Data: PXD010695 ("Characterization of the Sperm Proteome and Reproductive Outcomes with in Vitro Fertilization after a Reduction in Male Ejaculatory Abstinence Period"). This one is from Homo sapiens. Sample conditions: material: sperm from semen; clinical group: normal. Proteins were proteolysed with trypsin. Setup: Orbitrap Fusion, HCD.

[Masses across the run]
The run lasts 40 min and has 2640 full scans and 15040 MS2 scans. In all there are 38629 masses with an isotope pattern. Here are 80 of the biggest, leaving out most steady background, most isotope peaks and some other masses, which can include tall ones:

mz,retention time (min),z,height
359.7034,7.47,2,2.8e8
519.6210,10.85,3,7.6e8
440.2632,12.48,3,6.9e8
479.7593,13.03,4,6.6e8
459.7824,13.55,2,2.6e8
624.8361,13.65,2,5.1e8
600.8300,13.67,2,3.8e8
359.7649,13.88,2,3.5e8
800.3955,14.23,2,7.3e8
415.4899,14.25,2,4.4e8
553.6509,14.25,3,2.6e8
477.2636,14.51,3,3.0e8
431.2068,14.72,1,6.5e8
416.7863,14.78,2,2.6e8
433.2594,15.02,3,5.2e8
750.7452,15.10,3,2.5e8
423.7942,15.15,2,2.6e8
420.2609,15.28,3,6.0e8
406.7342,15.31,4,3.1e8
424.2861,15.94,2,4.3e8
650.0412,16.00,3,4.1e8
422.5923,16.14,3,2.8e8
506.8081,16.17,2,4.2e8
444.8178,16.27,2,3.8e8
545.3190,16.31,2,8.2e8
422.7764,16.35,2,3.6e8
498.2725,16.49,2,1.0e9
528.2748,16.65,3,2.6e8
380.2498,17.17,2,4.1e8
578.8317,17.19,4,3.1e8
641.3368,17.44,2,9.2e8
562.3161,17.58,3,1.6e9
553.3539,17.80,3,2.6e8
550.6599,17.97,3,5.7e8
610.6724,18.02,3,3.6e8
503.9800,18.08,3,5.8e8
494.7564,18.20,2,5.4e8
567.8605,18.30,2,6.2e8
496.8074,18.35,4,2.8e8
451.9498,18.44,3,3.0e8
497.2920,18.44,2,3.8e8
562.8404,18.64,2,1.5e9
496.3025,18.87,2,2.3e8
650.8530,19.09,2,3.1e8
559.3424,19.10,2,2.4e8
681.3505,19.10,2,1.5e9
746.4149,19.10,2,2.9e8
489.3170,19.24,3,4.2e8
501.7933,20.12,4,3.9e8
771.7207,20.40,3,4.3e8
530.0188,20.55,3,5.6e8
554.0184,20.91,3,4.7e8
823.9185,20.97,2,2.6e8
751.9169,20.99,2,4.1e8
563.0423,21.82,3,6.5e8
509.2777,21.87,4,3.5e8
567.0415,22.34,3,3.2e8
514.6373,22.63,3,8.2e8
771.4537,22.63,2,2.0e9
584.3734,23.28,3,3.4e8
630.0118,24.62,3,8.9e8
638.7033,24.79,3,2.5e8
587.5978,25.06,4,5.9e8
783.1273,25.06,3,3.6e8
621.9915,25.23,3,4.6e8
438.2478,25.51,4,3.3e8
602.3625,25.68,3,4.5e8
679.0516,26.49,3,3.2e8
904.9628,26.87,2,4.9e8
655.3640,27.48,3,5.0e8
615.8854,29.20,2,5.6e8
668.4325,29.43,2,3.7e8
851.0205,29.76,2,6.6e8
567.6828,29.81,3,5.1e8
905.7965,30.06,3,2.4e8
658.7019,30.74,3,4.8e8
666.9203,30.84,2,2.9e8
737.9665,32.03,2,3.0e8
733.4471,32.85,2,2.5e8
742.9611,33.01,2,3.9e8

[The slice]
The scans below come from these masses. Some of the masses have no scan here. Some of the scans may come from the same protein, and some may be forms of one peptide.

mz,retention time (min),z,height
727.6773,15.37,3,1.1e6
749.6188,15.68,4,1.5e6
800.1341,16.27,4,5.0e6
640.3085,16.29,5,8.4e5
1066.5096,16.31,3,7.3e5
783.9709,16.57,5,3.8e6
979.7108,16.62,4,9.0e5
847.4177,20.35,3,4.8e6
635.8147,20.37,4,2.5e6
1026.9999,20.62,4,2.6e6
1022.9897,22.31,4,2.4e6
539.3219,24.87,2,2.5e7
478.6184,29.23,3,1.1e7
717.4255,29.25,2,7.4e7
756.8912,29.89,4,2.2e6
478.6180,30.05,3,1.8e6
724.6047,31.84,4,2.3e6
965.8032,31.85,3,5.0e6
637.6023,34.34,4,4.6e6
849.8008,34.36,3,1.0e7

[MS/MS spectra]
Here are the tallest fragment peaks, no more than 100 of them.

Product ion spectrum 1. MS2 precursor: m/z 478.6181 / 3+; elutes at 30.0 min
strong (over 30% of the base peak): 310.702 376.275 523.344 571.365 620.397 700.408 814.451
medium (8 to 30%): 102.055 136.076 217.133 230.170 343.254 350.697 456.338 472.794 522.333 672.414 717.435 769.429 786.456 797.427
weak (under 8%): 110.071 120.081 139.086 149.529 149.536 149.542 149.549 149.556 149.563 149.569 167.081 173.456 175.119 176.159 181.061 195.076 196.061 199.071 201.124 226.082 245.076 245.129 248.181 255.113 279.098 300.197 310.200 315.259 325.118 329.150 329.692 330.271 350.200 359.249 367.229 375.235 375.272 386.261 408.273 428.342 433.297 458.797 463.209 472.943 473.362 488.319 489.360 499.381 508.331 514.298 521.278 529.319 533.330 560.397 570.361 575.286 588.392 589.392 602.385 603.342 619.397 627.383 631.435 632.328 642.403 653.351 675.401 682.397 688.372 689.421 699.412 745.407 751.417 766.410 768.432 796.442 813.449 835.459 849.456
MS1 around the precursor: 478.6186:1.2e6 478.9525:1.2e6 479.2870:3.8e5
Assigned peaks:
y1: 376.28
y2: 523.34
y3: 620.40
y3^2: 310.70
b1: 343.25
b2: 456.34
b3: 571.37
b4: 700.41
b5: 814.45
y1-17: 359.25
y3-18: 602.39
b4-18: 682.40
b5-18: 796.44
b5-17: 797.43
a1: 315.26
a2: 428.34
a4: 672.41
a5: 786.46
parent-17^3: 472.94
internal-PF-28: 217.13
internal-N[+0.9840]E: 245.08
internal-PF: 245.13
Imm-E: 102.06
Imm-F: 120.08
intact tag: 230.17
Candidate: [+229.1629]-LLN[+0.9840]ENPFK[+229.1629]
Est. probability: 99%
Protein: A-kinase anchor protein 4 (AKAP4, Q5JQC9)

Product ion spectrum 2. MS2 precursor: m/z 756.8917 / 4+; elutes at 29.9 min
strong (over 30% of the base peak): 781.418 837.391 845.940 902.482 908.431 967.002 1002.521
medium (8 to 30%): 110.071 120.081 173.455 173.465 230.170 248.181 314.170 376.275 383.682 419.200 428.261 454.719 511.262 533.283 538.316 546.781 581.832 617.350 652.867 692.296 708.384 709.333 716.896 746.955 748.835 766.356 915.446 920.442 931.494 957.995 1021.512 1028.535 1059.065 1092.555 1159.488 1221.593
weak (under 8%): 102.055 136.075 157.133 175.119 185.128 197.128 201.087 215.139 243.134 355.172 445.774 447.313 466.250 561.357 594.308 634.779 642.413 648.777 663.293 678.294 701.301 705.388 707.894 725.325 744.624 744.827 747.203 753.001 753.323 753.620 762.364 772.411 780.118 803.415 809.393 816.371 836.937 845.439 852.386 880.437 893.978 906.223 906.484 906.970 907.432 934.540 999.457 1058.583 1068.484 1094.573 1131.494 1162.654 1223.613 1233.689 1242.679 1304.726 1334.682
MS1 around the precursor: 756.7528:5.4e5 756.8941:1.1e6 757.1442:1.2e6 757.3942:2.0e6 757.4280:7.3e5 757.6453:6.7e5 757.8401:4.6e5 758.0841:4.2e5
Assigned peaks:
y1: 175.12
y4: 533.28
y5^2: 445.77
y7^2: 538.32
y8: 1162.65
y8^2: 581.83
y9: 1233.69
y9^2: 617.35
y10: 1304.73
y10^2: 652.87
y11^2: 716.90
y12^2: 781.42
y13^2: 845.94
y14^2: 902.48
y15^2: 967.00
y16^2: 1002.52
y17^2: 1059.07
y18^2: 1094.57
b3: 594.31
b4: 709.33
b5: 766.36
b6: 837.39
b7: 908.43
b8: 1021.51
b9: 1092.56
b10: 1221.59
b11: 1334.68
y3-17: 419.20
y11-18^2: 707.89
y11-17^2: 708.38
y12-18^2: 772.41
y13-18^2: 836.94
y15-18^2: 958.00
a7: 880.44
internal-AL-28: 157.13
internal-AL: 185.13
internal-AE: 201.09
internal-EL-28: 215.14
internal-EL: 243.13
internal-LAE: 314.17
Imm-E: 102.06
Imm-F: 120.08
Imm-Y: 136.08
intact tag: 230.17
Candidate: [+229.1629]-YSNDGAALAELEEQAASANK[+229.1629]PNFR
Est. probability: 99%
Protein: A-kinase anchor protein 4 (AKAP4, Q5JQC9)

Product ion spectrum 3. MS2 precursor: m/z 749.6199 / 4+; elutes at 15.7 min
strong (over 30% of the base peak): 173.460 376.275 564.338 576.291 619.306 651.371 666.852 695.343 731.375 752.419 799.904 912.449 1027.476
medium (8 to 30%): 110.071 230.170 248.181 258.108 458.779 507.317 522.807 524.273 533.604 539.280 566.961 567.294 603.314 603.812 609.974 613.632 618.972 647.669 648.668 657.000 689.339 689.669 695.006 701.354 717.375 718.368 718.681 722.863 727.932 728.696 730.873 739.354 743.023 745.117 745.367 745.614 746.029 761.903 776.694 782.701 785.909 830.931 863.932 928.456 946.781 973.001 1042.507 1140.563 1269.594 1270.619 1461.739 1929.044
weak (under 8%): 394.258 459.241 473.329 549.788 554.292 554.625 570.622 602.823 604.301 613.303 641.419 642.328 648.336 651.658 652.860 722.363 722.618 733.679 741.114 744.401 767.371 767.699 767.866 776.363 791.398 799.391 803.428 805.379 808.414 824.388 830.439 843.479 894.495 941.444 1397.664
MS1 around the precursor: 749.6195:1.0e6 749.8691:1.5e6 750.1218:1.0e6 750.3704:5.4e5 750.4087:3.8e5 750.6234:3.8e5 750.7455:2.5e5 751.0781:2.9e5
Assigned peaks:
y1: 376.28
y2: 507.32
y3: 564.34
y4: 651.37
y5: 752.42
y6: 912.45
y7: 1027.48
y8: 1140.56
y9: 1269.59
y10: 1397.66
y11^2: 767.87
b3^2: 394.26
b4^2: 458.78
b5^2: 522.81
b6^2: 602.82
b7^2: 666.85
b8: 1461.74
b8^2: 731.38
b9^2: 799.90
b9^3: 533.60
b10^2: 863.93
b10^3: 576.29
b11^2: 928.46
b11^3: 619.31
b12^3: 657.00
b13^2: 1042.51
b13^3: 695.34
b8-18^2: 722.36
b8-17^2: 722.86
b9-17^2: 791.40
parent-18^4: 745.12
parent-17^4: 745.37
internal-EQ: 258.11
Imm-H: 110.07
intact tag: 230.17
parent-17^4+i: 745.61
Candidate: [+229.1629]-K[+229.1629]AEEQC[+57.0215]QEHQELDC[+57.0215]TSGMK[+229.1629]
Est. probability: 99%
Protein: A-kinase anchor protein 4 (AKAP4, Q5JQC9)

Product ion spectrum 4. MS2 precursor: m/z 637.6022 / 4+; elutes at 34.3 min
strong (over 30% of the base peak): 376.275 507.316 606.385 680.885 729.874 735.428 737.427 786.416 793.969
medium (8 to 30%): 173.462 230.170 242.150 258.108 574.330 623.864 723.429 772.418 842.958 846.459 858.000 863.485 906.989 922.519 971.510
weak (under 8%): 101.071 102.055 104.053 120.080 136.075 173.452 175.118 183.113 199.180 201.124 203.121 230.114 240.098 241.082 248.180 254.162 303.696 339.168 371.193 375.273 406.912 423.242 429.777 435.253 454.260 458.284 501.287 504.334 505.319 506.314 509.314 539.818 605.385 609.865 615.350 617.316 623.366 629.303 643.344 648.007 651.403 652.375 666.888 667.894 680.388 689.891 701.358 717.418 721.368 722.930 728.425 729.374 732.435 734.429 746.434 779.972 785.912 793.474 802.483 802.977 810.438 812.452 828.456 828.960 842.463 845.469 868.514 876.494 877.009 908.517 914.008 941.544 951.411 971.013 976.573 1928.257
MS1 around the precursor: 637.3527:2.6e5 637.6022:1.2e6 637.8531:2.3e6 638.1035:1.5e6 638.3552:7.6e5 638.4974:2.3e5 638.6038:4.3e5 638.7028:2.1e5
Assigned peaks:
y1: 376.28
y2: 507.32
y2^2: 254.16
y3: 606.39
y3^2: 303.70
y4: 735.43
y5: 863.49
y6: 976.57
b3: 501.29
b4^2: 429.78
b5^2: 458.28
b6^2: 539.82
b9^2: 701.36
b10^2: 729.87
b11^2: 786.42
b12^2: 842.96
b13^2: 906.99
b14^2: 971.51
y4-18: 717.42
y5-18: 845.47
y5-17: 846.46
y5-18^2: 423.24
b7-98^2: 574.33
b8-98^2: 623.86
b9-98^2: 652.38
b10-98^2: 680.89
b11-98^2: 737.43
b12-98^2: 793.97
b13-98^2: 858.00
b14-98^2: 922.52
internal-QE-28: 230.11
internal-QE-18: 240.10
internal-LQ: 242.15
internal-QE: 258.11
internal-LQE: 371.19
Imm-Q: 101.07
Imm-E: 102.06
Imm-M: 104.05
Imm-Y: 136.08
intact tag: 230.17
Candidate: [+229.1629]-AAEK[+229.1629]GYS[+79.9663]VGGLLQEVMK[+229.1629]
Est. probability: 99%
Protein: A-kinase anchor protein 4 (AKAP4, Q5JQC9)

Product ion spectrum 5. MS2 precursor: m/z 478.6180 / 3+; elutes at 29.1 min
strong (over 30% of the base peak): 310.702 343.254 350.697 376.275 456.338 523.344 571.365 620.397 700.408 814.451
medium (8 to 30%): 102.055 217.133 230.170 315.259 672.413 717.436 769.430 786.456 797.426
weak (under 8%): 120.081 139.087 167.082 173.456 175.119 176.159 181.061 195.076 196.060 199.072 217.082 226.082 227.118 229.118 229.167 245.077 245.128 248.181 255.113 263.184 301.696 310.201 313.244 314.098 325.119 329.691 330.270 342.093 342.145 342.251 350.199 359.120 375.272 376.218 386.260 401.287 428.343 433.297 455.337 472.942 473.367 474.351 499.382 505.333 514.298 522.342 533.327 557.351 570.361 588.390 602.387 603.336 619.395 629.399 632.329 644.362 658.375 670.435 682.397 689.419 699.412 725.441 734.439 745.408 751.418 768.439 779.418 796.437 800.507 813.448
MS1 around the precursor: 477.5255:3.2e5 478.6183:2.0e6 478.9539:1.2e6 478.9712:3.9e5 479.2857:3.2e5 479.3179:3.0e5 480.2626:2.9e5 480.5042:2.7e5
The same precursor as scan 1. The peaks in common include scan 1's b2, b3, b4, b5, y1, y2, y3 and y3^2.
Assigned peaks:
y1: 376.28
y2: 523.34
y3: 620.40
y3^2: 310.70
y4: 734.44
b1: 343.25
b2: 456.34
b3: 571.37
b4: 700.41
b5: 814.45
y2-18: 505.33
y3-18: 602.39
b4-18: 682.40
b5-18: 796.44
b5-17: 797.43
a1: 315.26
a2: 428.34
a4: 672.41
a5: 786.46
parent-17^3: 472.94
internal-N[+0.9840]E-28: 217.08
internal-PF-28: 217.13
internal-LN[+0.9840]: 229.12
internal-N[+0.9840]E: 245.08
internal-PF: 245.13
internal-N[+0.9840]EN: 359.12
Imm-E: 102.06
Imm-F: 120.08
intact tag: 230.17
Candidate: [+229.1629]-LLN[+0.9840]ENPFK[+229.1629]
Est. probability: 99%
Protein: A-kinase anchor protein 4 (AKAP4, Q5JQC9)

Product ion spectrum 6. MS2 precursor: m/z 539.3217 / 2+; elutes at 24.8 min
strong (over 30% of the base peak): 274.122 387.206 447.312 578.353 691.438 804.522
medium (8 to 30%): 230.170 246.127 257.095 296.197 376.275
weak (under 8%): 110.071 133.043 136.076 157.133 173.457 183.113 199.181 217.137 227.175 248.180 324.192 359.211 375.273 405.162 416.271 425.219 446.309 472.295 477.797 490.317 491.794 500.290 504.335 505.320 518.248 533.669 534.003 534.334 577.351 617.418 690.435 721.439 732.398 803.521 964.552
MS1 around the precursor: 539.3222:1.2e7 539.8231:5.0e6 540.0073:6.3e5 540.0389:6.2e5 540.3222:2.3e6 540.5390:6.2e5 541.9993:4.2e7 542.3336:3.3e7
Assigned peaks:
y1: 376.28
y2: 447.31
y3: 578.35
y4: 691.44
y5: 804.52
y6: 964.55
b2: 274.12
b3: 387.21
b4: 500.29
a2: 246.13
a3: 359.21
a4: 472.30
internal-LI-28: 199.18
internal-LI: 227.18
internal-C[+57.0215]LIM: 518.25
Imm-C(cam): 133.04
intact tag: 230.17
Candidate: LC[+57.0215]LIMAK[+229.1629]
Est. probability: 99%
Protein: A-kinase anchor protein 4 (AKAP4, Q5JQC9)

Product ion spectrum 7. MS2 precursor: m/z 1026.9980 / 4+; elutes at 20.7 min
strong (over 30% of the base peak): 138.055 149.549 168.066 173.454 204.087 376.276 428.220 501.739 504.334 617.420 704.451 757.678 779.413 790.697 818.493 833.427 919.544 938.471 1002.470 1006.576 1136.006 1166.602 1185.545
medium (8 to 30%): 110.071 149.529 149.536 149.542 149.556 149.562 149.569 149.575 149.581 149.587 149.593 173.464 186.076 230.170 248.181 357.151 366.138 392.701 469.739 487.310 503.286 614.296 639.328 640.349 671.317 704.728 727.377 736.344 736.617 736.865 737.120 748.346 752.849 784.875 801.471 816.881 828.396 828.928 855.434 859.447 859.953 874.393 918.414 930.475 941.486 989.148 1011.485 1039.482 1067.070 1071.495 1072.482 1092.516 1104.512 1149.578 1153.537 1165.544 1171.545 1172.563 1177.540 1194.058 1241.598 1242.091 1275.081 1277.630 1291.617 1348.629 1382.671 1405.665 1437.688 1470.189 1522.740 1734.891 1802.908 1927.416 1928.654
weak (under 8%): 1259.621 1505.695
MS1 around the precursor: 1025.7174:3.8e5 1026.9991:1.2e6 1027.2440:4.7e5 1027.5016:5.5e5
Assigned peaks:
y1: 376.28
y2: 504.33
y3: 617.42
y4: 704.45
y5: 818.49
y6: 919.54
y7: 1006.58
y8: 1166.60
y11: 1522.74
y13: 1734.89
b2: 503.29
b3: 640.35
b4: 727.38
b5^2: 392.70
b6: 855.43
b6^2: 428.22
b7: 1002.47
b7^2: 501.74
b9^2: 614.30
b10^2: 671.32
b11^2: 752.85
b12^2: 816.88
b13^2: 874.39
b17^2: 1071.50
b18^2: 1136.01
b18^3: 757.68
b19^2: 1185.55
b19^3: 790.70
b20^2: 1242.09
b20^3: 828.40
b21^2: 1291.62
b22^2: 1348.63
b23^2: 1405.67
y2-17: 487.31
y5-17: 801.47
y8-17: 1149.58
y9-17: 1277.63
y9-17^2: 639.33
y13-17^2: 859.45
b7-64: 938.47
internal-NNQ: 357.15
Imm-H: 110.07
intact tag: 230.17
y13-17^2+i: 859.95
Candidate: [+229.1629]-C[+57.0215]IHSGAM[+15.9949]PQNYQDSLGHEVIVNNQC[+57.0215]STNSLQK[+229.1629] selected as M+1
Est. probability: 80%
Next best: [+229.1629]-C[+57.0215]IHSGAM[+15.9949]PQNYQDSLGHEVIVNNQ[+0.9840]C[+57.0215]STNSLQK[+229.1629] (10%)
Protein: A-kinase anchor protein 4 (AKAP4, Q5JQC9)

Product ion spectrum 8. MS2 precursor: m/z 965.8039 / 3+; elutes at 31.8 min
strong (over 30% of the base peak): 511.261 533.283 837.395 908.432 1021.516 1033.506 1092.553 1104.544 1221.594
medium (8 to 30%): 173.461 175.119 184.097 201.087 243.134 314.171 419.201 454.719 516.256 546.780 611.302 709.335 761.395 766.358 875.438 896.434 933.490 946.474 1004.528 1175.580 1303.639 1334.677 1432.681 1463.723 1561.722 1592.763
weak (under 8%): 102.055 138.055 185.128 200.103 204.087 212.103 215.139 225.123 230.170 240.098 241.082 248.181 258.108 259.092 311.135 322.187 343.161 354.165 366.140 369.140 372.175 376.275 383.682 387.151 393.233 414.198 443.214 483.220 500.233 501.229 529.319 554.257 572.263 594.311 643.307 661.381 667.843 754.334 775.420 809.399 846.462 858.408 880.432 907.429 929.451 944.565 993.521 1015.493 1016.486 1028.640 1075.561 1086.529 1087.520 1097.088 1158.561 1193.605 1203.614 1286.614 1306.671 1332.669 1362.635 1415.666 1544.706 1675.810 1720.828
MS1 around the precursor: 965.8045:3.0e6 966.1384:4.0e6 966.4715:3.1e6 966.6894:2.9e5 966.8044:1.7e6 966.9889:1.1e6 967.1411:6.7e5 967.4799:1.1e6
Compared with scan 2, the neutral mass is about 129.15 Da lighter. Recurring here: that scan's b6, b7, b8, b9, b10, b11, y1 and y4. Shifted by that mass: scan 2's y8 to 1033.51, y9 to 1104.54, y10 to 1175.58.
Assigned peaks:
y1: 175.12
y2: 322.19
y4: 533.28
y5: 761.40
y6: 875.44
y7: 946.47
y8: 1033.51
y9: 1104.54
y10: 1175.58
y11: 1303.64
y12: 1432.68
y13: 1561.72
b1: 393.23
b3: 594.31
b4: 709.34
b5: 766.36
b6: 837.40
b7: 908.43
b8: 1021.52
b9: 1092.55
b10: 1221.59
b11: 1334.68
b12: 1463.72
b13: 1592.76
b14: 1720.83
y3-17: 419.20
y4-17: 516.26
y6-17: 858.41
y7-17: 929.45
y8-18: 1015.49
y8-17: 1016.49
y9-18: 1086.53
y9-17: 1087.52
y10-17: 1158.56
y11-17: 1286.61
y12-17: 1415.67
y13-17: 1544.71
a6: 809.40
a7: 880.43
a8: 993.52
a10: 1193.61
internal-AL: 185.13
internal-QA: 200.10
internal-AE: 201.09
internal-PN: 212.10
internal-EL-28: 215.14
internal-EL-18: 225.12
internal-EQ-18: 240.10
internal-EE-18: 241.08
internal-EL: 243.13
internal-EQ: 258.11
internal-EE: 259.09
internal-LAE: 314.17
internal-NK[+100.0160]: 343.16
internal-ELE-18: 354.17
internal-EEQ-18: 369.14
internal-ELE: 372.18
internal-EEQ: 387.15
internal-ANK[+100.0160]: 414.20
internal-AELE: 443.21
internal-LEEQ: 500.23
internal-SANK[+100.0160]: 501.23
internal-NK[+100.0160]PN: 554.26
Imm-E: 102.06
intact tag: 230.17
Candidate: [+229.1629]-YSNDGAALAELEEQAASANK[+100.0160]PNFR
Est. probability: 90%
Protein: A-kinase anchor protein 4 (AKAP4, Q5JQC9)

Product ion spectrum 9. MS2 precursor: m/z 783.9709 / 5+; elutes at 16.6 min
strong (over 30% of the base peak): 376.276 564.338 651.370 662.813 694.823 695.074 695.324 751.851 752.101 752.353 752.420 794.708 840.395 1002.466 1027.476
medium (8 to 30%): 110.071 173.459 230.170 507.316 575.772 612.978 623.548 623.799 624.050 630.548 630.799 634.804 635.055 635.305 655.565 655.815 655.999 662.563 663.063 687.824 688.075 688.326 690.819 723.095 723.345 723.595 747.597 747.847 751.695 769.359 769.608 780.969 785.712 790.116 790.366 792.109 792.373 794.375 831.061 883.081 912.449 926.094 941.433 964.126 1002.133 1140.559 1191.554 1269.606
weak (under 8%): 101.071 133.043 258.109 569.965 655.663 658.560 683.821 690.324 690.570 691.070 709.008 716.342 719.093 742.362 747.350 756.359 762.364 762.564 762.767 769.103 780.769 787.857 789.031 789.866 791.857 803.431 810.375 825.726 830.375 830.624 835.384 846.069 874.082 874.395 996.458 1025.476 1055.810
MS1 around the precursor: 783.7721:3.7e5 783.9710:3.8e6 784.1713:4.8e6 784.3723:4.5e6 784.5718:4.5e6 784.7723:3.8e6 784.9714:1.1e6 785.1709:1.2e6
Compared with scan 3, this peptide measures about 920.37 Da heavier. Recurring here: that scan's y2, y3, y4, y5, y6, y7, y8 and y9. Moved by the same mass, divided by the ion's charge: scan 3's b8^2 to 1191.55 (b17^2 here), b9^3 to 840.40 (b18^3 here), b10^3 to 883.08 (b19^3 here), b11^3 to 926.09 (b20^3 here), b13^3 to 1002.13 (b22^3 here).
Assigned peaks:
y1: 376.28
y2: 507.32
y3: 564.34
y4: 651.37
y5: 752.42
y6: 912.45
y7: 1027.48
y8: 1140.56
y9: 1269.61
y9^2: 635.31
b6: 792.37
b9^2: 575.77
b12^3: 569.97
b13^3: 612.98
b14^3: 655.66
b15^3: 709.01
b16^3: 751.70
b17^2: 1191.55
b17^3: 794.71
b18^3: 840.40
b19^3: 883.08
b20^3: 926.09
b22^3: 1002.13
y10-18^2: 690.32
y10-17^2: 690.82
Imm-Q: 101.07
Imm-H: 110.07
Imm-C(cam): 133.04
intact tag: 230.17
b14^3+i: 656.00
b22^3+i: 1002.47
Candidate: [+229.1629]-AASMSN[+0.9840]RSDK[+229.1629]AEEQC[+57.0215]QEHQELDC[+57.0215]TSGMK[+229.1629]
Est. probability: 90%
Protein: A-kinase anchor protein 4 (AKAP4, Q5JQC9)

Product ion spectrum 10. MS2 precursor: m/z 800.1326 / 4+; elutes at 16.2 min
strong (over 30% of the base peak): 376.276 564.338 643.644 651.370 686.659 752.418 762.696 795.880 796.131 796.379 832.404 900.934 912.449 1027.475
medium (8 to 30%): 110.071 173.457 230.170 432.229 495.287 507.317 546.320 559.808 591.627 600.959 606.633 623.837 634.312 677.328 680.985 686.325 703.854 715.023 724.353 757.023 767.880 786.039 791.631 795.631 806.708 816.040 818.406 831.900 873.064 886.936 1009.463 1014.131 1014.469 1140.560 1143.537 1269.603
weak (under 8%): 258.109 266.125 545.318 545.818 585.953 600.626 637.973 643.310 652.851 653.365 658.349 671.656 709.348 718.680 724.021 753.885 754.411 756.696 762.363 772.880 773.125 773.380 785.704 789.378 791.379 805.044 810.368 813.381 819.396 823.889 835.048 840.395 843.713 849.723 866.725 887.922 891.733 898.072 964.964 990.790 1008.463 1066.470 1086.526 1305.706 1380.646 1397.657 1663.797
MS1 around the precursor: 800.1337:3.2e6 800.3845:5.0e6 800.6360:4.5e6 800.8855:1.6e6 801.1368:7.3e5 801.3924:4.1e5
Relative to scan 3, this peptide measures about 202.05 Da heavier. Recurring here: scan 3's y3, y4, y5, y6, y7, y8, y9 and y10. Moved by the same mass, divided by the ion's charge: scan 3's b3^2 to 495.29 (b5^2 here), b4^2 to 559.81 (b6^2 here), b5^2 to 623.84 (b7^2 here), b6^2 to 703.85 (b8^2 here), b7^2 to 767.88 (b9^2 here).
Assigned peaks:
y1: 376.28
y2: 507.32
y3: 564.34
y4: 651.37
y5: 752.42
y6: 912.45
y7: 1027.48
y8: 1140.56
y9: 1269.60
y10: 1397.66
b2: 432.23
b5^2: 495.29
b6^2: 559.81
b7^2: 623.84
b8^2: 703.85
b9^2: 767.88
b10: 1663.80
b10^2: 832.40
b11^2: 900.93
b11^3: 600.96
b12^2: 964.96
b12^3: 643.64
b13^3: 686.66
b14^3: 724.35
b15^2: 1143.54
b15^3: 762.70
b16^3: 816.04
b17^3: 849.72
y7-18: 1009.46
y10-17: 1380.65
b10-17^2: 823.89
parent-18^4: 795.63
parent-17^4: 795.88
internal-EQ: 258.11
internal-HQ: 266.13
Imm-H: 110.07
intact tag: 230.17
parent-17^4+i: 796.13
parent-17^4+2i: 796.38
Candidate: [+229.1629]-SDK[+229.1629]AEEQC[+57.0215]QEHQELDC[+57.0215]TSGMK[+229.1629]
Est. probability: 99%
Protein: A-kinase anchor protein 4 (AKAP4, Q5JQC9)

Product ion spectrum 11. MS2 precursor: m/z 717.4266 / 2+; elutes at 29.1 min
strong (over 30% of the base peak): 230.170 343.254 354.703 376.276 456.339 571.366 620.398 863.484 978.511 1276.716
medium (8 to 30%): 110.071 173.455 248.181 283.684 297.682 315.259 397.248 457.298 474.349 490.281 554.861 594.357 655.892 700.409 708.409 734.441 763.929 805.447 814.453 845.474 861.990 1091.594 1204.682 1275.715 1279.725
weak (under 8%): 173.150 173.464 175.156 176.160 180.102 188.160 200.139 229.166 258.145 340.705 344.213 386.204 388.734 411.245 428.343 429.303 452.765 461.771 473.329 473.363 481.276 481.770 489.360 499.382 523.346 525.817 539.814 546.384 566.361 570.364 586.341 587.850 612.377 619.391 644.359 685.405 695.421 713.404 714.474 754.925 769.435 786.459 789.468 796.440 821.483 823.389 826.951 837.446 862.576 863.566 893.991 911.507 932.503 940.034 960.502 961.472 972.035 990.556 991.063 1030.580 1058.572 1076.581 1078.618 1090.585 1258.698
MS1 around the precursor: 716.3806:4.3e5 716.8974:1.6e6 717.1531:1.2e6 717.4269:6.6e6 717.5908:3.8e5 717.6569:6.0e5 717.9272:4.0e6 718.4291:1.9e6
Same neutral mass as scan 1, at another charge. Shared peaks include that scan's b1, b2, b3, b4, b5, y1, y2 and y3.
Assigned peaks:
y1: 376.28
y2: 523.35
y3: 620.40
y4: 734.44
y5: 863.48
y6: 978.51
y7: 1091.59
b1: 343.25
b2: 456.34
b3: 571.37
b4: 700.41
b5: 814.45
b6: 911.51
b7: 1058.57
y5-18: 845.47
y6-18: 960.50
b5-18: 796.44
a1: 315.26
a2: 428.34
a5: 786.46
a7: 1030.58
intact tag: 230.17
Candidate: [+229.1629]-LLN[+0.9840]ENPFK[+229.1629]
Est. probability: 99%
Protein: A-kinase anchor protein 4 (AKAP4, Q5JQC9)

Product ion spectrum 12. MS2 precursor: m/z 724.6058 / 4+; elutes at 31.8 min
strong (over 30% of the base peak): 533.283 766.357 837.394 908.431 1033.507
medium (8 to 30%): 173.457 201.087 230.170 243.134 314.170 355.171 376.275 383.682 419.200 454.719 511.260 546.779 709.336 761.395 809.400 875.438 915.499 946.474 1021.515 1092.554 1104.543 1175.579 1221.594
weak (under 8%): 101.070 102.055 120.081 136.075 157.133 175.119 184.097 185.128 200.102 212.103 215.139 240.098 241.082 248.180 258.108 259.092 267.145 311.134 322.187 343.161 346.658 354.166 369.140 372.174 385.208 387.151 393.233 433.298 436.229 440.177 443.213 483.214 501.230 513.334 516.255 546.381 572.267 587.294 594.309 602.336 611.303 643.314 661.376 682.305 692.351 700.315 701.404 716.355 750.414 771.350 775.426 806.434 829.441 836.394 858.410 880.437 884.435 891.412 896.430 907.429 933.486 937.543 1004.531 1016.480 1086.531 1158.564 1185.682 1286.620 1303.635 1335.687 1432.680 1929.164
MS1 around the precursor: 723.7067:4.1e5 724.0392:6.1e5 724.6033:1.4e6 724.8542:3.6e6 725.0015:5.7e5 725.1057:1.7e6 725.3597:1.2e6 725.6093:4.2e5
Same neutral mass as scan 8, at another charge and at about the same time. Recurring here: scan 8's y5, y6, y7, y8, y9, y10, y11 and y12.
Assigned peaks:
y1: 175.12
y2: 322.19
y3: 436.23
y4: 533.28
y4^2: 267.15
y5: 761.40
y6: 875.44
y7: 946.47
y8: 1033.51
y9: 1104.54
y10: 1175.58
y11: 1303.64
y12: 1432.68
b1: 393.23
b3: 594.31
b4: 709.34
b5: 766.36
b6: 837.39
b7: 908.43
b8: 1021.52
b9: 1092.55
b10: 1221.59
y3-17: 419.20
y4-17: 516.26
y6-17: 858.41
y8-17: 1016.48
y9-18: 1086.53
y10-17: 1158.56
y11-17: 1286.62
y11-18^2: 643.31
b7-17: 891.41
a6: 809.40
a7: 880.44
internal-AL-28: 157.13
internal-AL: 185.13
internal-QA: 200.10
internal-AE: 201.09
internal-PN: 212.10
internal-EL-28: 215.14
internal-EQ-18: 240.10
internal-EE-18: 241.08
internal-EL: 243.13
internal-EQ: 258.11
internal-EE: 259.09
internal-LAE: 314.17
internal-NK[+100.0160]: 343.16
internal-ELE-18: 354.17
internal-EEQ-18: 369.14
internal-ELE: 372.17
internal-ALAE: 385.21
internal-EEQ: 387.15
internal-AELE: 443.21
internal-SANK[+100.0160]: 501.23
Imm-Q: 101.07
Imm-E: 102.06
Imm-F: 120.08
Imm-Y: 136.08
intact tag: 230.17
Candidate: [+229.1629]-YSNDGAALAELEEQAASANK[+100.0160]PNFR
Est. probability: 90%
Protein: A-kinase anchor protein 4 (AKAP4, Q5JQC9)

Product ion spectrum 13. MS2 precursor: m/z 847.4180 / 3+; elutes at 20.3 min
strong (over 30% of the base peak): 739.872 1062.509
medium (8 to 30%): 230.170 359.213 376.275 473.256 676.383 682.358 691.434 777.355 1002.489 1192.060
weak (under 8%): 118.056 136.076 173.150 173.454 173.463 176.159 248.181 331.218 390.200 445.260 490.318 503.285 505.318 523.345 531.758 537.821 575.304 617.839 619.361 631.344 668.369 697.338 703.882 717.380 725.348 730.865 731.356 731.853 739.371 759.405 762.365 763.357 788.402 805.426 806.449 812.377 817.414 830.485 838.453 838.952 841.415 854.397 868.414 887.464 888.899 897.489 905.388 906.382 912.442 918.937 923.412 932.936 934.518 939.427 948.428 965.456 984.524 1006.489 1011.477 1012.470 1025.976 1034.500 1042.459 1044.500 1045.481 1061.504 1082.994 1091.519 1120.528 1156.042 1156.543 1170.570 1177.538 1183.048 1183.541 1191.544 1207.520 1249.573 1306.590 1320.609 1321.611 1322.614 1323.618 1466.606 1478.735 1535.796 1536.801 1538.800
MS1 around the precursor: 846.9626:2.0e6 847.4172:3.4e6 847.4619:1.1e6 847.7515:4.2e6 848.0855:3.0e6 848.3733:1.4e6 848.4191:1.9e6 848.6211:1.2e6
Assigned peaks:
y1: 376.28
y2: 490.32
y3: 619.36
y4: 676.38
y5: 805.43
y6: 965.46
y7: 1062.51
y7^2: 531.76
y8: 1177.54
y9: 1306.59
y10: 1466.61
y11^2: 912.44
y13^2: 1034.50
y14^2: 1091.52
b1: 359.21
b2: 473.26
b4: 717.38
b5^2: 537.82
b6^2: 617.84
b7^2: 682.36
b8: 1478.74
b8^2: 739.87
b9^2: 788.40
b10^2: 868.41
b11^2: 932.94
b13^2: 1025.98
b14^2: 1082.99
y6-17: 948.43
y7-18: 1044.50
y7-17: 1045.48
b8-18^2: 730.87
b8-17^2: 731.36
a1: 331.22
a2: 445.26
parent-18^3: 841.42
internal-K[+229.1629]C[+57.0215]ED: 762.37
internal-PFK[+229.1629]C[+57.0215]ED: 1006.49
intact tag: 230.17
b8-17^2+i: 731.85
Candidate: [+229.1629]-ENPFK[+229.1629]C[+57.0215]EDPC[+57.0215]EGENK[+229.1629]
Est. probability: 99%
Protein: A-kinase anchor protein 4 (AKAP4, Q5JQC9)

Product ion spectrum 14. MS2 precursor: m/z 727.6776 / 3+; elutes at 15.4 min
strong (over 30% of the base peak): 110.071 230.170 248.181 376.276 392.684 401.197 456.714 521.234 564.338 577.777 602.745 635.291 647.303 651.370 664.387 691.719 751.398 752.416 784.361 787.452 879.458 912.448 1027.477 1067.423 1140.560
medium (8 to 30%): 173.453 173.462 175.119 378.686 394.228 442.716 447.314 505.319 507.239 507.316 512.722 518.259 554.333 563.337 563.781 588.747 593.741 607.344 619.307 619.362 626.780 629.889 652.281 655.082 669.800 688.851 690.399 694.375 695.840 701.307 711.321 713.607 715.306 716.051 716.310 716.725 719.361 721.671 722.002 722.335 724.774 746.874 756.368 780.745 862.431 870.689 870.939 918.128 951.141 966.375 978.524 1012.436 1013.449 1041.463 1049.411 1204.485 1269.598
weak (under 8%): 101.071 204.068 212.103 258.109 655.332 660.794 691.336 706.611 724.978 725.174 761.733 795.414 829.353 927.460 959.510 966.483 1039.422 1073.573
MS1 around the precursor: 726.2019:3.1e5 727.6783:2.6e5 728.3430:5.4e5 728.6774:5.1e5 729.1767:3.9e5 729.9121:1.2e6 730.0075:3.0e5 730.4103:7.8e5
Against scan 3, the neutral mass is about 814.44 Da lighter. Recurring here: scan 3's y1, y2, y3, y4, y5, y6, y7 and y8. Moved by the same mass, divided by the ion's charge: that scan's b8 to 647.30 (b3 here), b9^2 to 392.68 (b4^2 here), b10^2 to 456.71 (b5^2 here), b11^2 to 521.23 (b6^2 here), b13^2 to 635.29 (b8^2 here).
Assigned peaks:
y1: 376.28
y2: 507.32
y3: 564.34
y4: 651.37
y5: 752.42
y6: 912.45
y7: 1027.48
y8: 1140.56
b2: 518.26
b3: 647.30
b4: 784.36
b4^2: 392.68
b5^2: 456.71
b6: 1041.46
b6^2: 521.23
b7^2: 577.78
b8^2: 635.29
b9^2: 715.31
b6-17^2: 512.72
b8-17^2: 626.78
a3: 619.31
a4: 756.37
parent-18^3: 721.67
parent-17^3: 722.00
internal-QE: 258.11
Imm-Q: 101.07
Imm-H: 110.07
intact tag: 230.17
parent-17^3+i: 722.34
Candidate: [+229.1629]-C[+57.0215]QEHQELDC[+57.0215]TSGMK[+229.1629]
Est. probability: 99%
Protein: A-kinase anchor protein 4 (AKAP4, Q5JQC9)

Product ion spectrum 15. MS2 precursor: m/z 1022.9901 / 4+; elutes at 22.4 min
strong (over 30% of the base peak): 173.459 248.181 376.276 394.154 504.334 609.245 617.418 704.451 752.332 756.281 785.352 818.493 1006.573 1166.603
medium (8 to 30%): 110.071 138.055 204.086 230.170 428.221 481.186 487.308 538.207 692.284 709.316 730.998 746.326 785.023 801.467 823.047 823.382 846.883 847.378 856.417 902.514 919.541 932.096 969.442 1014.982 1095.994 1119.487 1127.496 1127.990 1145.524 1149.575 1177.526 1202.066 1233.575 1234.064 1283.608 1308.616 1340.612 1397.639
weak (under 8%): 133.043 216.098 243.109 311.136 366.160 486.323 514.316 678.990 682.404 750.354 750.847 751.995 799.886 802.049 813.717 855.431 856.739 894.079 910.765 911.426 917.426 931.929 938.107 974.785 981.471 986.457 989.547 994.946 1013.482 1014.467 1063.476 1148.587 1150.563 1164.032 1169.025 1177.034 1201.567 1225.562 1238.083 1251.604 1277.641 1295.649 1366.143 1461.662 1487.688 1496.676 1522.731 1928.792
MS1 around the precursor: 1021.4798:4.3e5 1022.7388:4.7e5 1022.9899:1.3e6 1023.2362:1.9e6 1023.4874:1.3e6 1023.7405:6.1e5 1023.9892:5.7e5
Assigned peaks:
y1: 376.28
y2: 504.33
y3: 617.42
y4: 704.45
y5: 818.49
y6: 919.54
y7: 1006.57
y8: 1166.60
y11: 1522.73
y31^3: 1233.58
b6: 855.43
b6^2: 428.22
b7: 986.46
b16^2: 994.95
b17^2: 1063.48
b17^3: 709.32
b18^2: 1127.99
b18^3: 752.33
b19^2: 1177.53
b19^3: 785.35
b20^2: 1234.06
b20^3: 823.05
b21^2: 1283.61
b22^2: 1340.61
b22^3: 894.08
b23^2: 1397.64
b23^3: 932.10
b24^2: 1461.66
b24^3: 974.79
y2-17: 487.31
y5-17: 801.47
y6-17: 902.51
y7-17: 989.55
y8-18: 1148.59
y8-17: 1149.58
y9-17: 1277.64
b10-17: 1308.62
b12-18^2: 799.89
b18-17^2: 1119.49
b19-17^2: 1169.03
b20-17^2: 1225.56
Imm-H: 110.07
Imm-C(cam): 133.04
b20^3+i: 823.38
Candidate: [+229.1629]-C[+57.0215]IHSGAMPQNYQDSLGHEVIVNNQC[+57.0215]STNSLQK[+229.1629] selected as M+1
Est. probability: 55%
Next best: [+229.1629]-C[+57.0215]IHSGAMPQNYQDSLGHEVIVNN[+0.9840]QC[+57.0215]STNSLQK[+229.1629] (15%); [+229.1629]-C[+57.0215]IHSGAMPQNYQDSLGHEVIVN[+0.9840]NQC[+57.0215]STNSLQK[+229.1629] (10%); [+229.1629]-C[+57.0215]IHSGAMPQNYQDSLGHEVIVNNQ[+0.9840]C[+57.0215]STNSLQK[+229.1629] (10%)
Protein: A-kinase anchor protein 4 (AKAP4, Q5JQC9)

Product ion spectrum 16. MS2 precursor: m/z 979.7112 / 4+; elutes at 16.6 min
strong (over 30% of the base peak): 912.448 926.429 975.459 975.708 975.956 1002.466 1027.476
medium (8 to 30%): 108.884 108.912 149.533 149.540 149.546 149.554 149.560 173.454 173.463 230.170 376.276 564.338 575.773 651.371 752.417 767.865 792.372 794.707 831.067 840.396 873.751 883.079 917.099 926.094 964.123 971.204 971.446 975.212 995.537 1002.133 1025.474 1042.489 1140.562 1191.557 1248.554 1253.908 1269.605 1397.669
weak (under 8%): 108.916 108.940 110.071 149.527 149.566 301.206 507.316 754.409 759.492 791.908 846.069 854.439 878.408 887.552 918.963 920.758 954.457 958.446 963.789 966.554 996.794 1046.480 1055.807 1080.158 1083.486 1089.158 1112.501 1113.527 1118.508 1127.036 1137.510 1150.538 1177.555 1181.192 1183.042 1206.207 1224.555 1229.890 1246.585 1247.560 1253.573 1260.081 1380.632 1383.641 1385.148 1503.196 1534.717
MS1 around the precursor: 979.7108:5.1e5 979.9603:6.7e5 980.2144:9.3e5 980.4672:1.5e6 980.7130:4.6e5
The same neutral mass as scan 9, at another charge and at about the same time. The peaks in common include scan 9's y2, y3, y4, y5, y6, y7, y8 and y9.
Assigned peaks:
y1: 376.28
y2: 507.32
y3: 564.34
y4: 651.37
y5: 752.42
y6: 912.45
y7: 1027.48
y8: 1140.56
y9: 1269.61
y10: 1397.67
y11: 1534.72
y11^2: 767.87
y19^2: 1383.64
b1: 301.21
b6: 792.37
b9: 1150.54
b9^2: 575.77
b12^2: 854.44
b13^2: 918.96
b16^2: 1127.04
b17^2: 1191.56
b17^3: 794.71
b18^2: 1260.08
b18^3: 840.40
b19^3: 883.08
b20^3: 926.09
b21^3: 963.79
b22^3: 1002.13
b24^3: 1089.16
y10-17: 1380.63
b17-17^2: 1183.04
parent-18^4: 975.21
parent-17^4: 975.46
Imm-H: 110.07
intact tag: 230.17
b20^3+i: 926.43
parent-17^4+i: 975.71
parent-17^4+2i: 975.96
b22^3+i: 1002.47
Candidate: [+229.1629]-AASMSN[+0.9840]RSDK[+229.1629]AEEQC[+57.0215]QEHQELDC[+57.0215]TSGMK[+229.1629]
Est. probability: 95%
Protein: A-kinase anchor protein 4 (AKAP4, Q5JQC9)

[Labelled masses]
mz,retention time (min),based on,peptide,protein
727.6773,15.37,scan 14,[+229.1629]-C[+57.0215]QEHQELDC[+57.0215]TSGMK[+229.1629],AKAP4
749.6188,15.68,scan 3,[+229.1629]-K[+229.1629]AEEQC[+57.0215]QEHQELDC[+57.0215]TSGMK[+229.1629],AKAP4
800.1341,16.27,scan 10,[+229.1629]-SDK[+229.1629]AEEQC[+57.0215]QEHQELDC[+57.0215]TSGMK[+229.1629],AKAP4
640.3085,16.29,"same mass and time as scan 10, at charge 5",[+229.1629]-SDK[+229.1629]AEEQC[+57.0215]QEHQELDC[+57.0215]TSGMK[+229.1629],AKAP4
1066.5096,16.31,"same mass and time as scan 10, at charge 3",[+229.1629]-SDK[+229.1629]AEEQC[+57.0215]QEHQELDC[+57.0215]TSGMK[+229.1629],AKAP4
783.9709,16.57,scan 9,[+229.1629]-AASMSN[+0.9840]RSDK[+229.1629]AEEQC[+57.0215]QEHQELDC[+57.0215]TSGMK[+229.1629],AKAP4
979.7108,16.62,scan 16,[+229.1629]-AASMSN[+0.9840]RSDK[+229.1629]AEEQC[+57.0215]QEHQELDC[+57.0215]TSGMK[+229.1629],AKAP4
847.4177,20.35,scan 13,[+229.1629]-ENPFK[+229.1629]C[+57.0215]EDPC[+57.0215]EGENK[+229.1629],AKAP4
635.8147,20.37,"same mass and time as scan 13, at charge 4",[+229.1629]-ENPFK[+229.1629]C[+57.0215]EDPC[+57.0215]EGENK[+229.1629],AKAP4
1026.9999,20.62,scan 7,[+229.1629]-C[+57.0215]IHSGAM[+15.9949]PQNYQDSLGHEVIVNNQC[+57.0215]STNSLQK[+229.1629] selected as M+1 (uncertain),AKAP4
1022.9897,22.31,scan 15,[+229.1629]-C[+57.0215]IHSGAMPQNYQDSLGHEVIVNNQC[+57.0215]STNSLQK[+229.1629] selected as M+1 (modification uncertain),AKAP4
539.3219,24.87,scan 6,LC[+57.0215]LIMAK[+229.1629],AKAP4
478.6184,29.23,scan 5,[+229.1629]-LLN[+0.9840]ENPFK[+229.1629],AKAP4
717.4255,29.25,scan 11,[+229.1629]-LLN[+0.9840]ENPFK[+229.1629],AKAP4
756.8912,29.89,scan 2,[+229.1629]-YSNDGAALAELEEQAASANK[+229.1629]PNFR,AKAP4
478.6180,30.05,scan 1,[+229.1629]-LLN[+0.9840]ENPFK[+229.1629],AKAP4
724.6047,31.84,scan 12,[+229.1629]-YSNDGAALAELEEQAASANK[+100.0160]PNFR,AKAP4
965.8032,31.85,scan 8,[+229.1629]-YSNDGAALAELEEQAASANK[+100.0160]PNFR,AKAP4
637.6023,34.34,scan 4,[+229.1629]-AAEK[+229.1629]GYS[+79.9663]VGGLLQEVMK[+229.1629],AKAP4
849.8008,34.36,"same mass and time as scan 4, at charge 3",[+229.1629]-AAEK[+229.1629]GYS[+79.9663]VGGLLQEVMK[+229.1629],AKAP4

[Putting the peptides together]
- Scans 1, 2, 3, 4, 5, 6, 7, 8, 9, 10, 11, 12, 13, 14, 15 and 16: 10 peptides of A-kinase anchor protein 4 (AKAP4, Q5JQC9). These scans cover residues 637-654, 663-690, 707-737, 741-772 and 811-827 of its 854 residues.